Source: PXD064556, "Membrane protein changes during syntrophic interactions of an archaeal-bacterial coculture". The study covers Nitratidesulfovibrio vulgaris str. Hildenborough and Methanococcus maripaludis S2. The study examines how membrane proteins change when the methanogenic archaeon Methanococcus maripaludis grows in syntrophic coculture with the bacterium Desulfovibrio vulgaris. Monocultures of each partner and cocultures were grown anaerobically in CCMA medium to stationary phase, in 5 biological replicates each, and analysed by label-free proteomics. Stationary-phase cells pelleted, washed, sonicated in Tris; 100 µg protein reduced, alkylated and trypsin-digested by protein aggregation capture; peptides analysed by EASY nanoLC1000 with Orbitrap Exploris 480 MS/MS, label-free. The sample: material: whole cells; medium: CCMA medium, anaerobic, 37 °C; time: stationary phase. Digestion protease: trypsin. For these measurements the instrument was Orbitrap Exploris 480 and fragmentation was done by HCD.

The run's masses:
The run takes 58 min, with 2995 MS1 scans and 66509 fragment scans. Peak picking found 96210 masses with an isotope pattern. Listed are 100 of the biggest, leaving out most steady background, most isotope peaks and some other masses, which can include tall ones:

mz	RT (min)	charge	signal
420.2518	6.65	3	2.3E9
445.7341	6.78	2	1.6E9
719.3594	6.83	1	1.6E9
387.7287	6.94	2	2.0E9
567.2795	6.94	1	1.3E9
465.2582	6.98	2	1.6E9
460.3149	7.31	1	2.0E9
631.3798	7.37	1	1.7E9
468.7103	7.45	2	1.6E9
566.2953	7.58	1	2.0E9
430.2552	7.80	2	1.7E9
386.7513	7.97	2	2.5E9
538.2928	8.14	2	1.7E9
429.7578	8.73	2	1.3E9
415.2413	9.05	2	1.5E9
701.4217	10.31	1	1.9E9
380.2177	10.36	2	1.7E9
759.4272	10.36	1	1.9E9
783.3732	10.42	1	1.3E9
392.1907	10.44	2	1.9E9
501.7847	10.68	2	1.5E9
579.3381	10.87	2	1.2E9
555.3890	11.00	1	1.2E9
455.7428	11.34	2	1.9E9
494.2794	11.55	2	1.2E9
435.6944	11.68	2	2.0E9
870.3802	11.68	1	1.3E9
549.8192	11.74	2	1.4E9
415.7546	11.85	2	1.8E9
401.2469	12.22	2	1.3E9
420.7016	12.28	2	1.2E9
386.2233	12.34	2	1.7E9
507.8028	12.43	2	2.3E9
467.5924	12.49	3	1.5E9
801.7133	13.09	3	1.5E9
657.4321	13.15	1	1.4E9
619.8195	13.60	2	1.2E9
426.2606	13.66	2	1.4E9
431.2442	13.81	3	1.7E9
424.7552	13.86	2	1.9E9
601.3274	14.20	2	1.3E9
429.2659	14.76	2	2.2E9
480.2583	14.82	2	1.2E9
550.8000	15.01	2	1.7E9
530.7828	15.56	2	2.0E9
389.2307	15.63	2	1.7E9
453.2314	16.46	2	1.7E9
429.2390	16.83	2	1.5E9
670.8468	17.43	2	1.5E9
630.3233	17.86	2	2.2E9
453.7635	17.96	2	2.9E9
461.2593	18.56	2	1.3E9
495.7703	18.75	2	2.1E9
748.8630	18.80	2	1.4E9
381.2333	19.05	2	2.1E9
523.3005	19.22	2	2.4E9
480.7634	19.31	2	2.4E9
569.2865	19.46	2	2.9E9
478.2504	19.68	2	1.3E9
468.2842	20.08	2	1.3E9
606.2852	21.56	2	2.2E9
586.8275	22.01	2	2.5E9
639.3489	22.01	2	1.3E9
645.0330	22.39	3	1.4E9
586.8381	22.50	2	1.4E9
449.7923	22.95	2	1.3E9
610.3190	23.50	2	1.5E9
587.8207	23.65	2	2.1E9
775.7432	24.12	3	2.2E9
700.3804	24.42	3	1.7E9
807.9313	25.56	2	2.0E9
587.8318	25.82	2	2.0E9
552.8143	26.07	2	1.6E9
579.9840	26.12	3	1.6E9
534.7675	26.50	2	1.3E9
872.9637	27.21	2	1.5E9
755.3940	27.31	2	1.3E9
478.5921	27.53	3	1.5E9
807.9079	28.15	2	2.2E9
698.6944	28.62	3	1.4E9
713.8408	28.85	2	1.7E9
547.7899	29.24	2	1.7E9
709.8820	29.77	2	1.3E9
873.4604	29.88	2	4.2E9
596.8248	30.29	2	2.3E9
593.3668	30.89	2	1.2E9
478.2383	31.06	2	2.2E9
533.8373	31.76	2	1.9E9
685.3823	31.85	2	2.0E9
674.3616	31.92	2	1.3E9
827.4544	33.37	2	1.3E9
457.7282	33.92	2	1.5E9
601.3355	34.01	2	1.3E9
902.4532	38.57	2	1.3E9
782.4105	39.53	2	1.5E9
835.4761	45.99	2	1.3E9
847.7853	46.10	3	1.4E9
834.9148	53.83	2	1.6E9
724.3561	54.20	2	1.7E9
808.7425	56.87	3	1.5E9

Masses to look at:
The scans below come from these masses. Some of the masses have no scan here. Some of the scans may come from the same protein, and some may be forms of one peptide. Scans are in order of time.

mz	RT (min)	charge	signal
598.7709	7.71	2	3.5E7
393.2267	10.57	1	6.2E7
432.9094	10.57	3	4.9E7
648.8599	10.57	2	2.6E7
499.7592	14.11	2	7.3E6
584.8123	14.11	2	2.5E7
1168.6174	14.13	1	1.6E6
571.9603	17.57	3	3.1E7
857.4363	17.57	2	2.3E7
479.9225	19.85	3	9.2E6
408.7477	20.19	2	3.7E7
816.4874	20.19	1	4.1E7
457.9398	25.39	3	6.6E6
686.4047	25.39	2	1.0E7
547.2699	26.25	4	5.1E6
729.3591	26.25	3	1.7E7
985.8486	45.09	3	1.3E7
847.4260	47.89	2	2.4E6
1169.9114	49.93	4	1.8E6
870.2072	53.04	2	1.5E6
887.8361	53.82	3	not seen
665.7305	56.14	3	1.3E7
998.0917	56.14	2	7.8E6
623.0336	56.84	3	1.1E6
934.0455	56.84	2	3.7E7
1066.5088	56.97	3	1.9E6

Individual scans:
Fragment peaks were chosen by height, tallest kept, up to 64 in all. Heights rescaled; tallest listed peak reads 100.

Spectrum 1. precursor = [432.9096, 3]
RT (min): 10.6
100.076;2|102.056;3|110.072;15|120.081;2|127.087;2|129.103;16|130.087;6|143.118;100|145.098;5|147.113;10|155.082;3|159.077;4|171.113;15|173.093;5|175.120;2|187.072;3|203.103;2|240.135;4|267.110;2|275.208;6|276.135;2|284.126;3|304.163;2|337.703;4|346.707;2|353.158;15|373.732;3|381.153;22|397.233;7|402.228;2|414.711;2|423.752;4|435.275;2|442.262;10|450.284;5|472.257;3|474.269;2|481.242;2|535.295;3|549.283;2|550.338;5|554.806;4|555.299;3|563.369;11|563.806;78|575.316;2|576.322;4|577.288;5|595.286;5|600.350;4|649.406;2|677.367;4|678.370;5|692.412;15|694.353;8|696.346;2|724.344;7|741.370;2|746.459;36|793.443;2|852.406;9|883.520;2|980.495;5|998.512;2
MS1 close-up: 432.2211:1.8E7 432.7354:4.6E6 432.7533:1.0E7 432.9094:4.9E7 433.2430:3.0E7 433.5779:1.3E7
Labelled peaks:
y1: 147.113
y2: 275.208
y4: 550.338
y5: 649.406
y6: 746.459
y6^2: 373.732
y7: 883.520
y7^2: 442.262
y9^2: 535.295
y10^2: 563.806
b2: 171.113
b6^2: 276.135
y1-H2O: 129.103
y1-NH3: 130.087
y10-H2O^2: 554.806
y10-NH3^2: 555.299
a2: 143.118
int GE-CO: 159.077
int GE: 187.072
int EH: 267.110
int GGEH: 381.153
int PVFQ: 472.257
int PVFQK: 600.350
immonium E: 102.056
immonium H: 110.072
immonium F: 120.081
Shortlist:
1) GIGGEHPVFQKK (very strong)
Source protein: Vitamin B12-dependent ribonucleotide reductase (DVU_3379, Q725P5, Nitratidesulfovibrio vulgaris)

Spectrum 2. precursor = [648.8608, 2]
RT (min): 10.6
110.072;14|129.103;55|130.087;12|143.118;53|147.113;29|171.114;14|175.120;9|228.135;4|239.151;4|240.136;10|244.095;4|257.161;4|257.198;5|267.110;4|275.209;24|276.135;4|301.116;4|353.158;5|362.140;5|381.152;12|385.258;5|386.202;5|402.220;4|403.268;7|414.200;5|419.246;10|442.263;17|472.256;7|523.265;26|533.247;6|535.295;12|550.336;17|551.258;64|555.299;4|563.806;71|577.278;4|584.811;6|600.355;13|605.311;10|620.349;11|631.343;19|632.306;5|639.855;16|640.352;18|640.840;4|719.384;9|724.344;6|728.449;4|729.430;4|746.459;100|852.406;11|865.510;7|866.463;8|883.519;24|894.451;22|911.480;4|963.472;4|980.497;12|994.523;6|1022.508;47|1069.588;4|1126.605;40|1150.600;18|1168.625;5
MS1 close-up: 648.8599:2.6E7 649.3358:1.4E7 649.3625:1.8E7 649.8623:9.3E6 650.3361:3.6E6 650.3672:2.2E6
The same neutral mass as scan 1, at another charge and at about the same time. Recurring here: that scan's y1, y2, y4, y6, y7, y7^2, y9^2 and y10^2.
Labelled peaks:
y1: 147.113
y2: 275.209
y3: 403.268
y4: 550.336
y6: 746.459
y7: 883.519
y7^2: 442.263
y9: 1069.588
y9^2: 535.295
y10: 1126.605
y10^2: 563.806
y11^2: 620.349
b2: 171.114
b3: 228.135
b5: 414.200
b6: 551.258
b6^2: 276.135
b9: 894.451
b10: 1022.508
b11: 1150.600
y1-H2O: 129.103
y1-NH3: 130.087
y2-H2O: 257.198
y3-H2O: 385.258
y6-NH3: 729.430
b6-H2O: 533.247
a2: 143.118
a5: 386.202
a6: 523.265
precursor-H2O^2: 639.855
precursor-NH3^2: 640.352
int GGE: 244.095
int QK: 257.161
int EH: 267.110
int GGEH: 381.152
int PVFQ: 472.256
int PVFQK: 600.355
immonium H: 110.072
Shortlist:
1) GIGGEHPVFQKK (very strong)
Source protein: Vitamin B12-dependent ribonucleotide reductase (DVU_3379, Q725P5, Nitratidesulfovibrio vulgaris)

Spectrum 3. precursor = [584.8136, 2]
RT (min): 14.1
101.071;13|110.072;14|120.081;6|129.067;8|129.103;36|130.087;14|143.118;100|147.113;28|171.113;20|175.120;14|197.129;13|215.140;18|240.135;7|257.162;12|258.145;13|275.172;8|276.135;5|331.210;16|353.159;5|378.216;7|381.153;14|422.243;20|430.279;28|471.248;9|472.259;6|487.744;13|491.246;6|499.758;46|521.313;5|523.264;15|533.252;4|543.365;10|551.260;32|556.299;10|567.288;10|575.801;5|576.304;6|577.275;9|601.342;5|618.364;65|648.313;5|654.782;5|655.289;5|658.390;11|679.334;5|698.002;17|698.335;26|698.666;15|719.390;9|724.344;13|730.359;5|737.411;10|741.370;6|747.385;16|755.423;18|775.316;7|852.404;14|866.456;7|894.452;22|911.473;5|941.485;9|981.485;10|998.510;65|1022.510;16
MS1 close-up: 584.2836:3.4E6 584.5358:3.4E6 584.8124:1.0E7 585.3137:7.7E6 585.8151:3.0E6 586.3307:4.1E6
Against scan 1, the neutral mass is about 128.09 Da lighter. Shared peaks include that scan's b2, b6^2 and y1. Shifted by that mass, divided by the ion's charge: scan 1's y4 to 422.243 (y3 here), y5 to 521.313 (y4 here), y6 to 618.364 (y5 here), y7 to 755.423 (y6 here), y7^2 to 378.216 (y6^2 here).
Labelled peaks:
y1: 147.113
y2: 275.172
y3: 422.243
y4: 521.313
y5: 618.364
y6: 755.423
y6^2: 378.216
y8: 941.485
y8^2: 471.248
y9: 998.510
y9^2: 499.758
y10^2: 556.299
b2: 171.113
b6: 551.260
b6^2: 276.135
b7: 648.313
b8: 747.385
b9: 894.452
b10: 1022.510
y1-H2O: 129.103
y1-NH3: 130.087
y2-H2O: 257.162
y2-NH3: 258.145
y5-NH3: 601.342
y7-H2O: 866.456
y9-NH3: 981.485
y9-NH3^2: 491.246
b6-H2O: 533.252
a2: 143.118
a6: 523.264
a8: 719.390
precursor-H2O^2: 575.801
precursor-NH3^2: 576.304
int PV: 197.129
int GGEH: 381.153
int PVFQ: 472.259
immonium Q: 101.071
immonium H: 110.072
immonium F: 120.081
Shortlist:
1) GIGGEHPVFQK (very strong)
Source protein: Vitamin B12-dependent ribonucleotide reductase (DVU_3379, Q725P5, Nitratidesulfovibrio vulgaris)

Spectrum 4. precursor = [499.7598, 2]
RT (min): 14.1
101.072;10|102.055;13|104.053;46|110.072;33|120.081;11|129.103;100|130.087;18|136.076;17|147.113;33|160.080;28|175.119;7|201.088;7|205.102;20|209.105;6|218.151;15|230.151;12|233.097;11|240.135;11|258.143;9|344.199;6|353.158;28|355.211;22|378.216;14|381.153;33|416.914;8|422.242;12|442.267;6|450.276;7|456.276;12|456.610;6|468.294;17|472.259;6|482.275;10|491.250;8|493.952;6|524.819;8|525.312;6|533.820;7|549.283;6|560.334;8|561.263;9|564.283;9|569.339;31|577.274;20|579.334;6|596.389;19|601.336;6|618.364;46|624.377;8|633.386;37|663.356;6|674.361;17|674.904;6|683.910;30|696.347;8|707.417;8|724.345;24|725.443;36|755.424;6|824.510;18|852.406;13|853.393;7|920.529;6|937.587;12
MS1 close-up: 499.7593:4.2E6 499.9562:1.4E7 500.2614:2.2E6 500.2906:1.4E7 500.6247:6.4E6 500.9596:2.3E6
Compared with scan 3, this peptide measures about 170.11 Da lighter. The two peak together, so the shorter may have broken off the longer in the ion source. Shared peaks include scan 3's y1, y3, y5, y6 and y6^2. Moved by the same mass: scan 3's b6 to 381.153 (b4 here), b8 to 577.274 (b6 here), b9 to 724.345 (b7 here), b10 to 852.406 (b8 here).
Labelled peaks:
y1: 147.113
y3: 422.242
y5: 618.364
y6: 755.424
y6^2: 378.216
b4: 381.153
b6: 577.274
b7: 724.345
b8: 852.406
y1-H2O: 129.103
y1-NH3: 130.087
y2-NH3: 258.143
y5-NH3: 601.336
a4: 353.158
a6: 549.283
a7: 696.347
precursor-NH3^2: 491.250
int PVF: 344.199
int PVFQ: 472.259
immonium Q: 101.072
immonium E: 102.055
immonium H: 110.072
immonium F: 120.081
Shortlist:
1) GGEHPVFQK (very strong)
Source protein: Vitamin B12-dependent ribonucleotide reductase (DVU_3379, Q725P5, Nitratidesulfovibrio vulgaris)

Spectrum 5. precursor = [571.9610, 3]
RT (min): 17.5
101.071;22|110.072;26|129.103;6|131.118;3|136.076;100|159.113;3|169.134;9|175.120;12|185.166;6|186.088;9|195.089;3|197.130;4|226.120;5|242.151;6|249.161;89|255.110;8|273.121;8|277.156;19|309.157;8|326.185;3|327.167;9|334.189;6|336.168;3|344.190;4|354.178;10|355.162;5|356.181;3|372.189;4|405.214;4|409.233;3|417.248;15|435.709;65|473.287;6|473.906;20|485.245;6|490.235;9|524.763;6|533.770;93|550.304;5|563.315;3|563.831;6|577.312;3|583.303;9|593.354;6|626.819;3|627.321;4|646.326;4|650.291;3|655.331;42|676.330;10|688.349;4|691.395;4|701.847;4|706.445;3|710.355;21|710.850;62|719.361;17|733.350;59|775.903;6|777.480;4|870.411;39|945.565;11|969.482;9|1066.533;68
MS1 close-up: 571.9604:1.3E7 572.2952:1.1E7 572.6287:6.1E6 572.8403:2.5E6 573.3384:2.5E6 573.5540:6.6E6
Labelled peaks:
y1: 175.120
y3: 417.248
y6: 676.330
y7: 733.350
y8: 870.411
y8^2: 435.709
y9: 969.482
y9^2: 485.245
y10: 1066.533
y10^2: 533.770
y11^2: 583.303
y12^2: 626.819
y13^2: 655.331
y14^2: 719.361
y15^2: 775.903
b2: 277.156
b3: 405.214
y10-H2O^2: 524.763
y13-H2O^2: 646.326
y14-H2O^2: 710.355
y14-NH3^2: 710.850
a2: 249.161
int VP-CO: 169.134
int QG: 186.088
int HG: 195.089
int VP: 197.130
int LQ: 242.151
int QGS-H2O: 255.110
int QGS: 273.121
int PVH: 334.189
int QGSV: 372.189
immonium Q: 101.071
immonium H: 110.072
immonium Y: 136.076
y12^2 isotope: 627.321
Shortlist:
1) YLQGSVPVHGGSDLER (very strong)
Source protein: Vitamin B12-dependent ribonucleotide reductase (DVU_3379, Q725P5, Nitratidesulfovibrio vulgaris)

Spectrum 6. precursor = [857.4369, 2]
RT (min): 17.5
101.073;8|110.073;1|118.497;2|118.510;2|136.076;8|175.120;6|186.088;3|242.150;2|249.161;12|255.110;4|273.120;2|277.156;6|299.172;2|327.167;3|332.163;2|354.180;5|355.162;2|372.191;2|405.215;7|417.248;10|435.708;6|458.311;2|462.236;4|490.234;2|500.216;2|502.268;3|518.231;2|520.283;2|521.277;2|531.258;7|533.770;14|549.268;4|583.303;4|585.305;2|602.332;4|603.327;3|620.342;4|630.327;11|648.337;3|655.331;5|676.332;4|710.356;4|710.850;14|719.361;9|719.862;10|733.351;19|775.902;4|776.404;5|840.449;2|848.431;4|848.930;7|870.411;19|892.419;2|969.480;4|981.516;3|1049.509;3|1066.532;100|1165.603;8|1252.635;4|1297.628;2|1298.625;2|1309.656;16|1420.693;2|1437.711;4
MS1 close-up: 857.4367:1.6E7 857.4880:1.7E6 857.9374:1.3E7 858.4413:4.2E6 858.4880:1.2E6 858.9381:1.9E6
Same neutral mass as scan 5, at another charge and at about the same time. Shared peaks include scan 5's y8^2, y9, y10, y10^2, y11^2, y13^2, y14^2 and y15^2.
Labelled peaks:
y1: 175.120
y3: 417.248
y6: 676.332
y7: 733.351
y8: 870.411
y8^2: 435.708
y9: 969.480
y10: 1066.532
y10^2: 533.770
y11: 1165.603
y11^2: 583.303
y12: 1252.635
y13: 1309.656
y13^2: 655.331
y14: 1437.711
y14^2: 719.361
y15^2: 775.902
b2: 277.156
b3: 405.215
b4: 462.236
b5: 549.268
b6: 648.337
b9: 981.516
b13: 1297.628
y10-NH3: 1049.509
y14-NH3: 1420.693
y14-H2O^2: 710.356
y14-NH3^2: 710.850
b5-H2O: 531.258
b6-H2O: 630.327
a2: 249.161
a5: 521.277
a6: 620.342
precursor-H2O^2: 848.431
precursor-NH3^2: 848.930
int QG: 186.088
int LQ: 242.150
int QGS-H2O: 255.110
int QGS: 273.120
int LQG: 299.172
int QGSV: 372.191
immonium Q: 101.073
immonium H: 110.073
immonium Y: 136.076
y14^2 isotope: 719.862
y15^2 isotope: 776.404
b13 isotope: 1298.625
Shortlist:
1) YLQGSVPVHGGSDLER (very strong)
Source protein: Vitamin B12-dependent ribonucleotide reductase (DVU_3379, Q725P5, Nitratidesulfovibrio vulgaris)

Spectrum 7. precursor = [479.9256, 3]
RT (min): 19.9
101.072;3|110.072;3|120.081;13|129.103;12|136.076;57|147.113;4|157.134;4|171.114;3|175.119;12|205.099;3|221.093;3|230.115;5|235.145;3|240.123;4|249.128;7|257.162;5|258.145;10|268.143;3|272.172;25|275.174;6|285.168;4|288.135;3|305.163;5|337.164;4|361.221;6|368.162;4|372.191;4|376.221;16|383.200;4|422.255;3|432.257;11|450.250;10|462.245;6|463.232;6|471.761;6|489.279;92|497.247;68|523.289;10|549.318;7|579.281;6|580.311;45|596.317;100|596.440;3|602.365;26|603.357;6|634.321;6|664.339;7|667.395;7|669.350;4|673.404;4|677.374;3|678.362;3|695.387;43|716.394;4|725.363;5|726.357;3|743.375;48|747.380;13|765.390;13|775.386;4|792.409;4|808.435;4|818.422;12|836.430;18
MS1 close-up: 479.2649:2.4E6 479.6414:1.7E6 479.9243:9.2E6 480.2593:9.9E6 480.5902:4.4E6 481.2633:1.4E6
Labelled peaks:
y1: 147.113
y2: 275.174
y3: 376.221
y4: 523.289
y5: 580.311
y6: 743.375
y6^2: 372.191
b2: 285.168
b4: 497.247
b4^2: 249.128
b5: 596.317
b6: 695.387
y1-H2O: 129.103
y2-H2O: 257.162
y2-NH3: 258.145
y6-H2O: 725.363
b2-NH3: 268.143
b4-H2O^2: 240.123
b6-H2O: 677.374
b6-NH3: 678.362
a1: 101.072
a6: 667.395
int GF: 205.099
int YG: 221.093
int TQ: 230.115
int YGF: 368.162
immonium F: 120.081
immonium Y: 136.076
Shortlist:
1) QRPDVVYGFTQK (very strong)
Source protein: Vitamin B12-dependent ribonucleotide reductase (DVU_3379, Q725P5, Nitratidesulfovibrio vulgaris)

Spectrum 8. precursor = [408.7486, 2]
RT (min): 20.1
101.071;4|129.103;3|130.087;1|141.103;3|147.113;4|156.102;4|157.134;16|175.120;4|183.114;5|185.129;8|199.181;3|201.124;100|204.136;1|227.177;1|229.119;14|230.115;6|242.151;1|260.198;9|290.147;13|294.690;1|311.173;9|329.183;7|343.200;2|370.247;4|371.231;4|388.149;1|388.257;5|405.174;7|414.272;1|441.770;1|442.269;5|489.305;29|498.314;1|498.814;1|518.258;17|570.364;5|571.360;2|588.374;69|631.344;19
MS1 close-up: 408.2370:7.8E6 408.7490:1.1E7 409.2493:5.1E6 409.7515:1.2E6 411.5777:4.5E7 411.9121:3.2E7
Labelled peaks:
y1: 147.113
y2: 260.198
y3: 388.257
y4: 489.305
y5: 588.374
y5^2: 294.690
b2: 229.119
y1-H2O: 129.103
y1-NH3: 130.087
y3-H2O: 370.247
y3-NH3: 371.231
y5-H2O: 570.364
a2: 201.124
int TQ: 230.115
int QL: 242.151
int VTQ-H2O: 311.173
int VTQ: 329.183
int TQL: 343.200
int IVTQ: 442.269
immonium Q: 101.071
Shortlist:
1) DIVTQLK (very strong)
Source protein: Vitamin B12-dependent ribonucleotide reductase (DVU_3379, Q725P5, Nitratidesulfovibrio vulgaris)

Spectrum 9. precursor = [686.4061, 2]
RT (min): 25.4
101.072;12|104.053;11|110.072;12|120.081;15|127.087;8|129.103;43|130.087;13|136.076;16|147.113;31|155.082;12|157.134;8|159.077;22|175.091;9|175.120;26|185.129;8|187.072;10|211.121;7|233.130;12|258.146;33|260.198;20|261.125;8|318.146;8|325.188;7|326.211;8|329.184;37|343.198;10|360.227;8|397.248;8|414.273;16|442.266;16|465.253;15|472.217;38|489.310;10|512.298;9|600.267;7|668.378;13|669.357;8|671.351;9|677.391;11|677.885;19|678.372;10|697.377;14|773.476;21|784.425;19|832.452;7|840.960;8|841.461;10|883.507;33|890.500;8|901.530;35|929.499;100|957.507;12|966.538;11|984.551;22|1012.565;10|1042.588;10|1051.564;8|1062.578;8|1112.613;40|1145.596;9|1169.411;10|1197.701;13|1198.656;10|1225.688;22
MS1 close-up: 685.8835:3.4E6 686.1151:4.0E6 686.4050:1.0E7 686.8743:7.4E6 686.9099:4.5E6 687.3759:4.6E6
Against scan 8, the neutral mass is about 555.32 Da heavier. Shared peaks include scan 8's y1, y2 and y4. Shifted by that mass: scan 8's b2 to 784.425 (b8 here).
Labelled peaks:
y1: 147.113
y2: 260.198
y4: 489.310
b7: 671.351
b8: 784.425
b9: 883.507
b10: 984.551
b11: 1112.613
b12: 1225.688
y1-H2O: 129.103
y1-NH3: 130.087
b10-H2O: 966.538
a12: 1197.701
precursor-H2O^2: 677.391
precursor-NH3^2: 677.885
int TQL-H2O: 325.188
int TQL: 343.198
immonium Q: 101.072
Shortlist:
1) SGVGVRDIVTQLK (very strong)
Source protein: Vitamin B12-dependent ribonucleotide reductase (DVU_3379, Q725P5, Nitratidesulfovibrio vulgaris)
Looks chimeric with: TGVALPEETIAAAK (2+, m/z 685.89): b2 159.077, b3 258.146, b4 329.184, y4 360.227, b5 442.266, y9 929.499, y10 1042.588

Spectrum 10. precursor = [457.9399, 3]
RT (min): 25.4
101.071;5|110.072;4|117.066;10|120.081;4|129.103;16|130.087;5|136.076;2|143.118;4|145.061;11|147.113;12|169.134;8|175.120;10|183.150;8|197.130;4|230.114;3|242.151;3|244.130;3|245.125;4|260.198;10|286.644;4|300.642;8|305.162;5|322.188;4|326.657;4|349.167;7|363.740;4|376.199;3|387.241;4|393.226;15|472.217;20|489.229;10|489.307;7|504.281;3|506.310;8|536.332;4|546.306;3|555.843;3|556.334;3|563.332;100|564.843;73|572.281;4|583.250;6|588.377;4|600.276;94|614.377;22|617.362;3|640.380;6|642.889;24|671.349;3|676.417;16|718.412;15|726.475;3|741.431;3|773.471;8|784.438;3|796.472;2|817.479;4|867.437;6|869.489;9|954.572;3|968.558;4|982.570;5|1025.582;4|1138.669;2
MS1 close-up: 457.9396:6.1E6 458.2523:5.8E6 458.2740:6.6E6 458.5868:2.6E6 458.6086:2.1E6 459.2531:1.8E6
The same neutral mass as scan 9, in a different charge state and at about the same time. Recurring here: that scan's b7, b8, y1, y2 and y4.
Labelled peaks:
y1: 147.113
y2: 260.198
y4: 489.307
y5: 588.377
y9^2: 536.332
y10^2: 564.843
y11^2: 614.377
y12^2: 642.889
b2: 145.061
b3: 244.130
b7: 671.349
b8: 784.438
y1-H2O: 129.103
y1-NH3: 130.087
y8-H2O: 954.572
y10-H2O^2: 555.843
y10-NH3^2: 556.334
a2: 117.066
immonium Q: 101.071
Shortlist:
1) SGVGVRDIVTQLK (very strong)
Source protein: Vitamin B12-dependent ribonucleotide reductase (DVU_3379, Q725P5, Nitratidesulfovibrio vulgaris)
Looks chimeric with: AREDQPLGLAFR (3+, m/z 458.25): y1 175.120, y2 322.188, y3 393.226, b4 472.217, y4 506.310, y5 563.332, b5 600.276, y6 676.417, y7 773.471, b8 867.437

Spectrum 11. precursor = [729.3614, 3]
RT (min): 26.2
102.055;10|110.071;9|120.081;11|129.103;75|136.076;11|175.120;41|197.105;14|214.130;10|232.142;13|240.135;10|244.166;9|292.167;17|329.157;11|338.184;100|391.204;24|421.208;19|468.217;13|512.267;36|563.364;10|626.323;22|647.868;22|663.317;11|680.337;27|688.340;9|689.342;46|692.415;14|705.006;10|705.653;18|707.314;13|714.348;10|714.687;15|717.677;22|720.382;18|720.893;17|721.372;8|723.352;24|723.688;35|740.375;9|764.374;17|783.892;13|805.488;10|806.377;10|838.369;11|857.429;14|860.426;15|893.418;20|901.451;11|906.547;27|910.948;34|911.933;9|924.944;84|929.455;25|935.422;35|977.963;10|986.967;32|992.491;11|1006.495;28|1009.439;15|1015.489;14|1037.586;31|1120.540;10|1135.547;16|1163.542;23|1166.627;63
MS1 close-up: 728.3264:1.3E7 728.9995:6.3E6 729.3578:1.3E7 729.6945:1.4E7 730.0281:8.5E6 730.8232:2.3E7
Labelled peaks:
y1: 175.120
y2: 338.184
y6^2: 391.204
y8^2: 512.267
y10^2: 626.323
y12^2: 740.375
y13^2: 783.892
y14^2: 857.429
y16^2: 929.455
y17^2: 986.967
b2: 214.130
b3: 329.157
b7: 707.314
b8: 806.377
b9: 935.422
b9^2: 468.217
b11: 1163.542
b16^2: 860.426
b17^2: 924.944
y5-NH3: 663.317
y6-NH3: 764.374
y7-NH3: 893.418
y8-NH3: 1006.495
y9-NH3: 1135.547
y17-H2O^2: 977.963
b2-NH3: 197.105
precursor-H2O^3: 723.352
precursor-NH3^3: 723.688
int SFSV: 421.208
immonium E: 102.055
immonium F: 120.081
immonium Y: 136.076
Shortlist:
1) GRDGSFSVEVELETGREYR (very strong)
Source protein: Isoamylase N-terminal domain protein (DVU_0938, Q72DJ1, Nitratidesulfovibrio vulgaris)

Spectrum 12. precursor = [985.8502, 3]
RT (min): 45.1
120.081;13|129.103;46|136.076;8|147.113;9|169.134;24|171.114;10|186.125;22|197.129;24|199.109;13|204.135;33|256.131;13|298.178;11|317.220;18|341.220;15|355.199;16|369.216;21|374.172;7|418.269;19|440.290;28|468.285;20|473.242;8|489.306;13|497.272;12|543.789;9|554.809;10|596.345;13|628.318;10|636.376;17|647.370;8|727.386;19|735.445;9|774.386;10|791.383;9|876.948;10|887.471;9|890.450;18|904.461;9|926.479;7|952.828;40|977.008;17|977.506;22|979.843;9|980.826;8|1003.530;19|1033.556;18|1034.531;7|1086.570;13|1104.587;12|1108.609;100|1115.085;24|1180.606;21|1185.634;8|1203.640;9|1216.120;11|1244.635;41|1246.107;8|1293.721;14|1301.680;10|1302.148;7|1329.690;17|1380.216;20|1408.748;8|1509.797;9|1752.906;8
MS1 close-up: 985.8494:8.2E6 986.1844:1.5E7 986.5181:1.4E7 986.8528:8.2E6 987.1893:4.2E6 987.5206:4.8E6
Labelled peaks:
y1: 147.113
y2: 204.135
y3: 317.220
y4: 418.269
y5: 489.306
y6: 636.376
y7: 735.445
y10: 1108.609
y10^2: 554.809
y12: 1293.721
y12^2: 647.370
y13: 1408.748
y14: 1509.797
y16: 1752.906
y16^2: 876.948
y17^2: 926.479
y18^2: 977.008
y19^2: 1033.556
y20^2: 1115.085
y21^2: 1180.606
y22^2: 1216.120
y23^2: 1244.635
y25^2: 1329.690
y26^2: 1380.216
y27^3: 952.828
b2: 197.129
b3: 298.178
b4: 355.199
b5: 468.285
b7: 596.345
b8: 727.386
b9: 890.450
b10: 1003.530
b11: 1104.587
b12: 1203.640
y1-H2O: 129.103
y2-H2O: 186.125
y9-H2O^2: 497.272
b11-H2O: 1086.570
b12-H2O: 1185.634
a2: 169.134
a5: 440.290
precursor-H2O^3: 979.843
int GL: 171.114
int PT: 199.109
int PTG: 256.131
int PTGL: 369.216
int PFE: 374.172
int PFEV: 473.242
immonium F: 120.081
immonium Y: 136.076
y18^2 isotope: 977.506
Shortlist:
1) VPTGLGAMYLTVNETDGKPFEVFATIGK (strong)
Source protein: Vitamin B12-dependent ribonucleotide reductase (DVU_3379, Q725P5, Nitratidesulfovibrio vulgaris)

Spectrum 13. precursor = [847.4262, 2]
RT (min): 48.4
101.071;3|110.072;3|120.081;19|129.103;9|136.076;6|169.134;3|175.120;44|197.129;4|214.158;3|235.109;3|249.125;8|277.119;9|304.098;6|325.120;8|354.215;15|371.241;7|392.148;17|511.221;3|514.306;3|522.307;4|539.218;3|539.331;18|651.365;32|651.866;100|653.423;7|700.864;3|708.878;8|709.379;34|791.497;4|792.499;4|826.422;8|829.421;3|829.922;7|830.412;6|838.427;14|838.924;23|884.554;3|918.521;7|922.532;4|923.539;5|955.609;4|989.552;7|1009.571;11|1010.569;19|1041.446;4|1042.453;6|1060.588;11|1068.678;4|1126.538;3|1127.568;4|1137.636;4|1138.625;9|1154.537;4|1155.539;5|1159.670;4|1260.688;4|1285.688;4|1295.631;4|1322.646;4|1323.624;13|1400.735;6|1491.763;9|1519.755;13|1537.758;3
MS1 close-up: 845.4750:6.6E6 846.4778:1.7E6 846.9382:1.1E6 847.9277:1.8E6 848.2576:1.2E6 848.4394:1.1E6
Labelled peaks: none made
Shortlist: no peptide assigned

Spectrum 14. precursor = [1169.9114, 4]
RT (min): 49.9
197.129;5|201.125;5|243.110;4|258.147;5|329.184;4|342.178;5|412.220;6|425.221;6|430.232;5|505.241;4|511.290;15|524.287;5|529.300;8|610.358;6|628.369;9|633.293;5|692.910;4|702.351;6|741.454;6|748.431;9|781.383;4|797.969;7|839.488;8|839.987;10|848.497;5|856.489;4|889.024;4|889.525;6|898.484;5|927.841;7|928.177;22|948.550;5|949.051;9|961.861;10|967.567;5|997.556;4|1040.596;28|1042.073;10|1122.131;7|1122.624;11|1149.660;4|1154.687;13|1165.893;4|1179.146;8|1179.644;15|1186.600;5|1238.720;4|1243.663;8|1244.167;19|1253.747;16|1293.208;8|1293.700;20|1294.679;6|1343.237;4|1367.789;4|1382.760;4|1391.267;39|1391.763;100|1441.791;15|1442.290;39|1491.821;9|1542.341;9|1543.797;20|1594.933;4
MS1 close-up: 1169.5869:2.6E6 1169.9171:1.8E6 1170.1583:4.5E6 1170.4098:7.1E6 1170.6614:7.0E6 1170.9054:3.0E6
Labelled peaks: none made
Shortlist: none found

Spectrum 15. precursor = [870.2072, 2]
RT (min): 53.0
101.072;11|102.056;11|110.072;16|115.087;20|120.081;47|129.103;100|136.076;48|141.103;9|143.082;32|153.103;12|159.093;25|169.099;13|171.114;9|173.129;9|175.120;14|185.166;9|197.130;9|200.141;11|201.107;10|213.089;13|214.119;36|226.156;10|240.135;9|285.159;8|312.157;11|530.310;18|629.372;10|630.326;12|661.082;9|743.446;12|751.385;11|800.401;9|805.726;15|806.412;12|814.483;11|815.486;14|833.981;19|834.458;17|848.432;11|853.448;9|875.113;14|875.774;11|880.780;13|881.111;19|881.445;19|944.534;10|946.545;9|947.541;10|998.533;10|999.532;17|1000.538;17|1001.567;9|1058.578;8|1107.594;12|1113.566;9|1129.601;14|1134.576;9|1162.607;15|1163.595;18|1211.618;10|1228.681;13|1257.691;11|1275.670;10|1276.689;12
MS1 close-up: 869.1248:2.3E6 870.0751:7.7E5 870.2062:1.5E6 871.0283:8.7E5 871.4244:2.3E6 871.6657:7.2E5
Labelled peaks: none made
Shortlist: unidentified

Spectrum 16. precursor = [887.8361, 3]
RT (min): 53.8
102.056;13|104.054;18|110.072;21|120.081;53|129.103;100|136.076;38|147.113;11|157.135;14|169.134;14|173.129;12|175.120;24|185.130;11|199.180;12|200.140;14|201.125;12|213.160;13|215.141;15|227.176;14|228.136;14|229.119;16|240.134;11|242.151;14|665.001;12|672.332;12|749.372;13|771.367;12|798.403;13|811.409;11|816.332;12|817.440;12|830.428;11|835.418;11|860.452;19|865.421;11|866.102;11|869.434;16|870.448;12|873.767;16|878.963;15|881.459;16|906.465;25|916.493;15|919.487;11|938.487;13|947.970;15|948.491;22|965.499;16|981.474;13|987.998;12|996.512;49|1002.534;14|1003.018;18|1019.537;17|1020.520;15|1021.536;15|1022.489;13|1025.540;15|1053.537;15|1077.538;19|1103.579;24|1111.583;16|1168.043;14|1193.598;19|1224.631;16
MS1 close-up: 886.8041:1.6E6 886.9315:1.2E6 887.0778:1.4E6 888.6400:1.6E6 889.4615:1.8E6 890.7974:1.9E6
Labelled peaks: none made
Shortlist: no confident match

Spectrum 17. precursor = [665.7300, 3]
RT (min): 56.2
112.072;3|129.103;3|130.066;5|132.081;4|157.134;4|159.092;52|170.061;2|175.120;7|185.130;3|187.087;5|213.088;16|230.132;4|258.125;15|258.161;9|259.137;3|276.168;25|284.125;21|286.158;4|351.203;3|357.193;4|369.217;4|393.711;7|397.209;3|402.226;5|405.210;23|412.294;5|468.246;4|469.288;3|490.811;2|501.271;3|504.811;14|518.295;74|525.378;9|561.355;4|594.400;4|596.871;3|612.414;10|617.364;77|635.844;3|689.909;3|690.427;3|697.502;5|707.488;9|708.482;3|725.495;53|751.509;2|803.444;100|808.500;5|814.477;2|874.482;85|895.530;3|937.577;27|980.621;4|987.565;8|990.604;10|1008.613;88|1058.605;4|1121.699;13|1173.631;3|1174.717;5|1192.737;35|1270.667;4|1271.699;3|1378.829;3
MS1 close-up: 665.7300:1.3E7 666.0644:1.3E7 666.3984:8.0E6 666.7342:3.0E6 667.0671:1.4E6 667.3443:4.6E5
Labelled peaks:
y1: 175.120
y2: 276.168
y3: 405.210
y4: 518.295
y5: 617.364
y6: 803.444
y6^2: 402.226
y7: 874.482
y8: 987.565
y9: 1058.605
y10: 1173.631
y11^2: 635.844
b4: 412.294
b5: 525.378
b6: 612.414
b7: 725.495
b9: 937.577
b9^2: 469.288
b10: 1008.613
b10^2: 504.811
b11: 1121.699
b11^2: 561.355
b12: 1192.737
b12^2: 596.871
b13^2: 689.909
y4-NH3: 501.271
y6-NH3^2: 393.711
b6-H2O: 594.400
b7-H2O: 707.488
b10-H2O: 990.604
b12-H2O: 1174.717
a7: 697.502
a10: 980.621
int AI-CO: 157.134
int AI: 185.130
int PD: 213.088
int AW-CO: 230.132
int AW: 258.125
int WV-CO: 258.161
int PDA: 284.125
int WV: 286.158
int AWV: 357.193
int IPDA: 397.209
int PDAIA: 468.246
immonium W: 159.092
Shortlist:
1) KGLLLSIPDAIAWVLETR (very strong)
Source protein: Vitamin B12-dependent ribonucleotide reductase (DVU_3379, Q725P5, Nitratidesulfovibrio vulgaris)

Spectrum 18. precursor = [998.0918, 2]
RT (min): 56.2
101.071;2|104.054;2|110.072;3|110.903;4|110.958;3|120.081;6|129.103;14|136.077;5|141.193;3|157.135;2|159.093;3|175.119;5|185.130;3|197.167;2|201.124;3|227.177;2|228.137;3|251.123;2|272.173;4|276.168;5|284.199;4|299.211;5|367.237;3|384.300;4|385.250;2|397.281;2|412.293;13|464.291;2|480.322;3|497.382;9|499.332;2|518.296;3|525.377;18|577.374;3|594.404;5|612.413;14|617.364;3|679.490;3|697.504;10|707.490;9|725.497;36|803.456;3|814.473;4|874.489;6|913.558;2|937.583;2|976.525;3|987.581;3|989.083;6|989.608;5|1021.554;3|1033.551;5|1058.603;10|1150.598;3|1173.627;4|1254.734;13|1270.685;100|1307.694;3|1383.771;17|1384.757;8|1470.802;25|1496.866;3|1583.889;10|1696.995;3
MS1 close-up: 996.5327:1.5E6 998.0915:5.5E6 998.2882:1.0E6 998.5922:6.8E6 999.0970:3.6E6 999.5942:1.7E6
The same neutral mass as scan 17, at another charge and at about the same time. The peaks in common include scan 17's y2, y4, y5, y6, y7, y8, y9 and y10.
Labelled peaks:
y1: 175.119
y2: 276.168
y4: 518.296
y5: 617.364
y6: 803.456
y7: 874.489
y8: 987.581
y9: 1058.603
y10: 1173.627
y11: 1270.685
y12: 1383.771
y13: 1470.802
y14: 1583.889
y15: 1696.995
b3: 299.211
b4: 412.293
b5: 525.377
b6: 612.413
b7: 725.497
b9: 937.583
b6-H2O: 594.404
b7-H2O: 707.490
a4: 384.300
a5: 497.382
a7: 697.504
precursor-H2O^2: 989.083
int AI-CO: 157.135
int AI: 185.130
int LS: 201.124
int LL: 227.177
int GLL: 284.199
int GLLL: 397.281
immonium W: 159.093
Shortlist:
1) KGLLLSIPDAIAWVLETR (very strong)
Source protein: Vitamin B12-dependent ribonucleotide reductase (DVU_3379, Q725P5, Nitratidesulfovibrio vulgaris)

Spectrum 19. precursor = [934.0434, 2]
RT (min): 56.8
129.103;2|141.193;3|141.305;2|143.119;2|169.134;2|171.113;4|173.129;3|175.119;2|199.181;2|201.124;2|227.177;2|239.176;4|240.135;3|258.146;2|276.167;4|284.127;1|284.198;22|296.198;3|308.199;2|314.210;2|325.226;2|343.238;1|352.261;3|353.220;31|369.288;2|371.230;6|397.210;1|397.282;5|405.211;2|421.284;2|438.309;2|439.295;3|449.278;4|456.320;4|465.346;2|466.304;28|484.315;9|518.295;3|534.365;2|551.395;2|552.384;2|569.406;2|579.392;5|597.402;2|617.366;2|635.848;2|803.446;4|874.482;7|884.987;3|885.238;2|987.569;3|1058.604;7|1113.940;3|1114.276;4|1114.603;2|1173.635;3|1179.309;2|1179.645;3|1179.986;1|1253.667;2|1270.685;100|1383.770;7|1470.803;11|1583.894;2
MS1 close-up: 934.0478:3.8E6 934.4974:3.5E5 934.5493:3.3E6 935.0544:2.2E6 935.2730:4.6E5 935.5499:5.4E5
Compared with scan 17, the neutral mass is about 128.10 Da lighter. Recurring here: scan 17's y4, y5, y6, y7, y8, y9, y10 and y11^2. Moved by the same mass: that scan's b4 to 284.198 (b3 here), b5 to 397.282 (b4 here), b6 to 484.315 (b5 here), b7 to 597.402 (b6 here).
Labelled peaks:
y1: 175.119
y2: 276.167
y3: 405.211
y4: 518.295
y5: 617.366
y6: 803.446
y7: 874.482
y8: 987.569
y9: 1058.604
y10: 1173.635
y11: 1270.685
y11^2: 635.848
y12: 1383.770
y13: 1470.803
y14: 1583.894
b2: 171.113
b3: 284.198
b4: 397.282
b5: 484.315
b6: 597.402
y11-NH3: 1253.667
b5-H2O: 466.304
b6-H2O: 579.392
a2: 143.119
a4: 369.288
a5: 456.320
a6: 569.406
int LS-CO: 173.129
int LL-CO: 199.181
int LS: 201.124
int LL: 227.177
int PDA: 284.127
int LLS-H2O: 296.198
int LLS: 314.210
int IPDA: 397.210
Shortlist:
1) GLLLSIPDAIAWVLETR (very strong)
Source protein: Vitamin B12-dependent ribonucleotide reductase (DVU_3379, Q725P5, Nitratidesulfovibrio vulgaris)

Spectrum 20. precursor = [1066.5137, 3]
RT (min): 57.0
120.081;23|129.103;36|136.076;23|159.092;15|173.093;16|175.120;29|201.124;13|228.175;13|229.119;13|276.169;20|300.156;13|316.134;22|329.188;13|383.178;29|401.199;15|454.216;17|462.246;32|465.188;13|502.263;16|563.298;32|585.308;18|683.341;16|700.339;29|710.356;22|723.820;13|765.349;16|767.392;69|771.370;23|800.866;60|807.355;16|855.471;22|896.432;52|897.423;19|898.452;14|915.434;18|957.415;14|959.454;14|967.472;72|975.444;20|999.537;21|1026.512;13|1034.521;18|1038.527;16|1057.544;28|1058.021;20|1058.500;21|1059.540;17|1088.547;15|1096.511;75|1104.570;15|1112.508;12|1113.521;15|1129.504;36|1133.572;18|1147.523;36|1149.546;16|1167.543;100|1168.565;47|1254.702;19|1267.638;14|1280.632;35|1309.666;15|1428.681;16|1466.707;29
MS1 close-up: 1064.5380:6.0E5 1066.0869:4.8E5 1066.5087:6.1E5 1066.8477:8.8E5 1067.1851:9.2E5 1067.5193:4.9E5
Labelled peaks: none made
Shortlist: no confident match
Several fragments fit a peptide of similar m/z: M(+15.99)TTMPDNALTAPLATALDALAEAEGFTWTR (3+, m/z 1065.86): y1 175.120, y2 276.169, y3 462.246, y4 563.298, y7 896.432, y9 1096.511, y10 1167.543, y11 1280.632

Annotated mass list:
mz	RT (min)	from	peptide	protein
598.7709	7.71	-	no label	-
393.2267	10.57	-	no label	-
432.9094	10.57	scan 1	GIGGEHPVFQKK	Vitamin B12-dependent ribonucleotide reductase (Q725P5)
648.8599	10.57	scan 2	GIGGEHPVFQKK	Vitamin B12-dependent ribonucleotide reductase (Q725P5)
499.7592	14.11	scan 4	GGEHPVFQK	Vitamin B12-dependent ribonucleotide reductase (Q725P5)
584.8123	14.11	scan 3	GIGGEHPVFQK	Vitamin B12-dependent ribonucleotide reductase (Q725P5)
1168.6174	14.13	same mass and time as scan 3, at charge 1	GIGGEHPVFQK	Vitamin B12-dependent ribonucleotide reductase (Q725P5)
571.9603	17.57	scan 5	YLQGSVPVHGGSDLER	Vitamin B12-dependent ribonucleotide reductase (Q725P5)
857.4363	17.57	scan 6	YLQGSVPVHGGSDLER	Vitamin B12-dependent ribonucleotide reductase (Q725P5)
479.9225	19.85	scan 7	QRPDVVYGFTQK	Vitamin B12-dependent ribonucleotide reductase (Q725P5)
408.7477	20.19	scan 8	DIVTQLK	Vitamin B12-dependent ribonucleotide reductase (Q725P5)
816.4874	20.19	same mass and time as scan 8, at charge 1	DIVTQLK	Vitamin B12-dependent ribonucleotide reductase (Q725P5)
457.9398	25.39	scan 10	SGVGVRDIVTQLK	Vitamin B12-dependent ribonucleotide reductase (Q725P5)
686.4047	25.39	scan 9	SGVGVRDIVTQLK	Vitamin B12-dependent ribonucleotide reductase (Q725P5)
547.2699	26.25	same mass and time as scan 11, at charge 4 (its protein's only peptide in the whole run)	GRDGSFSVEVELETGREYR	Isoamylase N-terminal domain protein (Q72DJ1) (rests on one peptide)
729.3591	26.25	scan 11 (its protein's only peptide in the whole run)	GRDGSFSVEVELETGREYR	Isoamylase N-terminal domain protein (Q72DJ1) (rests on one peptide)
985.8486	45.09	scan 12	VPTGLGAMYLTVNETDGKPFEVFATIGK	Vitamin B12-dependent ribonucleotide reductase (Q725P5)
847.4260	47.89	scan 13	no label	-
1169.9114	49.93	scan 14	no label	-
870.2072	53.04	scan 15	no label	-
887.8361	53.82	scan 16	no label	-
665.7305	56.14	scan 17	KGLLLSIPDAIAWVLETR	Vitamin B12-dependent ribonucleotide reductase (Q725P5)
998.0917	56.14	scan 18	KGLLLSIPDAIAWVLETR	Vitamin B12-dependent ribonucleotide reductase (Q725P5)
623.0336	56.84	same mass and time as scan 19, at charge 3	GLLLSIPDAIAWVLETR	Vitamin B12-dependent ribonucleotide reductase (Q725P5)
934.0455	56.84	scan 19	GLLLSIPDAIAWVLETR	Vitamin B12-dependent ribonucleotide reductase (Q725P5)
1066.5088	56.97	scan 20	no label	-

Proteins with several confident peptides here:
- Scans 1, 2, 3, 4, 5, 6, 7, 8, 9, 10, 12, 17, 18 and 19: 10 peptides of Vitamin B12-dependent ribonucleotide reductase (DVU_3379, Q725P5, Nitratidesulfovibrio vulgaris). These scans cover residues 631-670 and 692-749 of its 777 residues.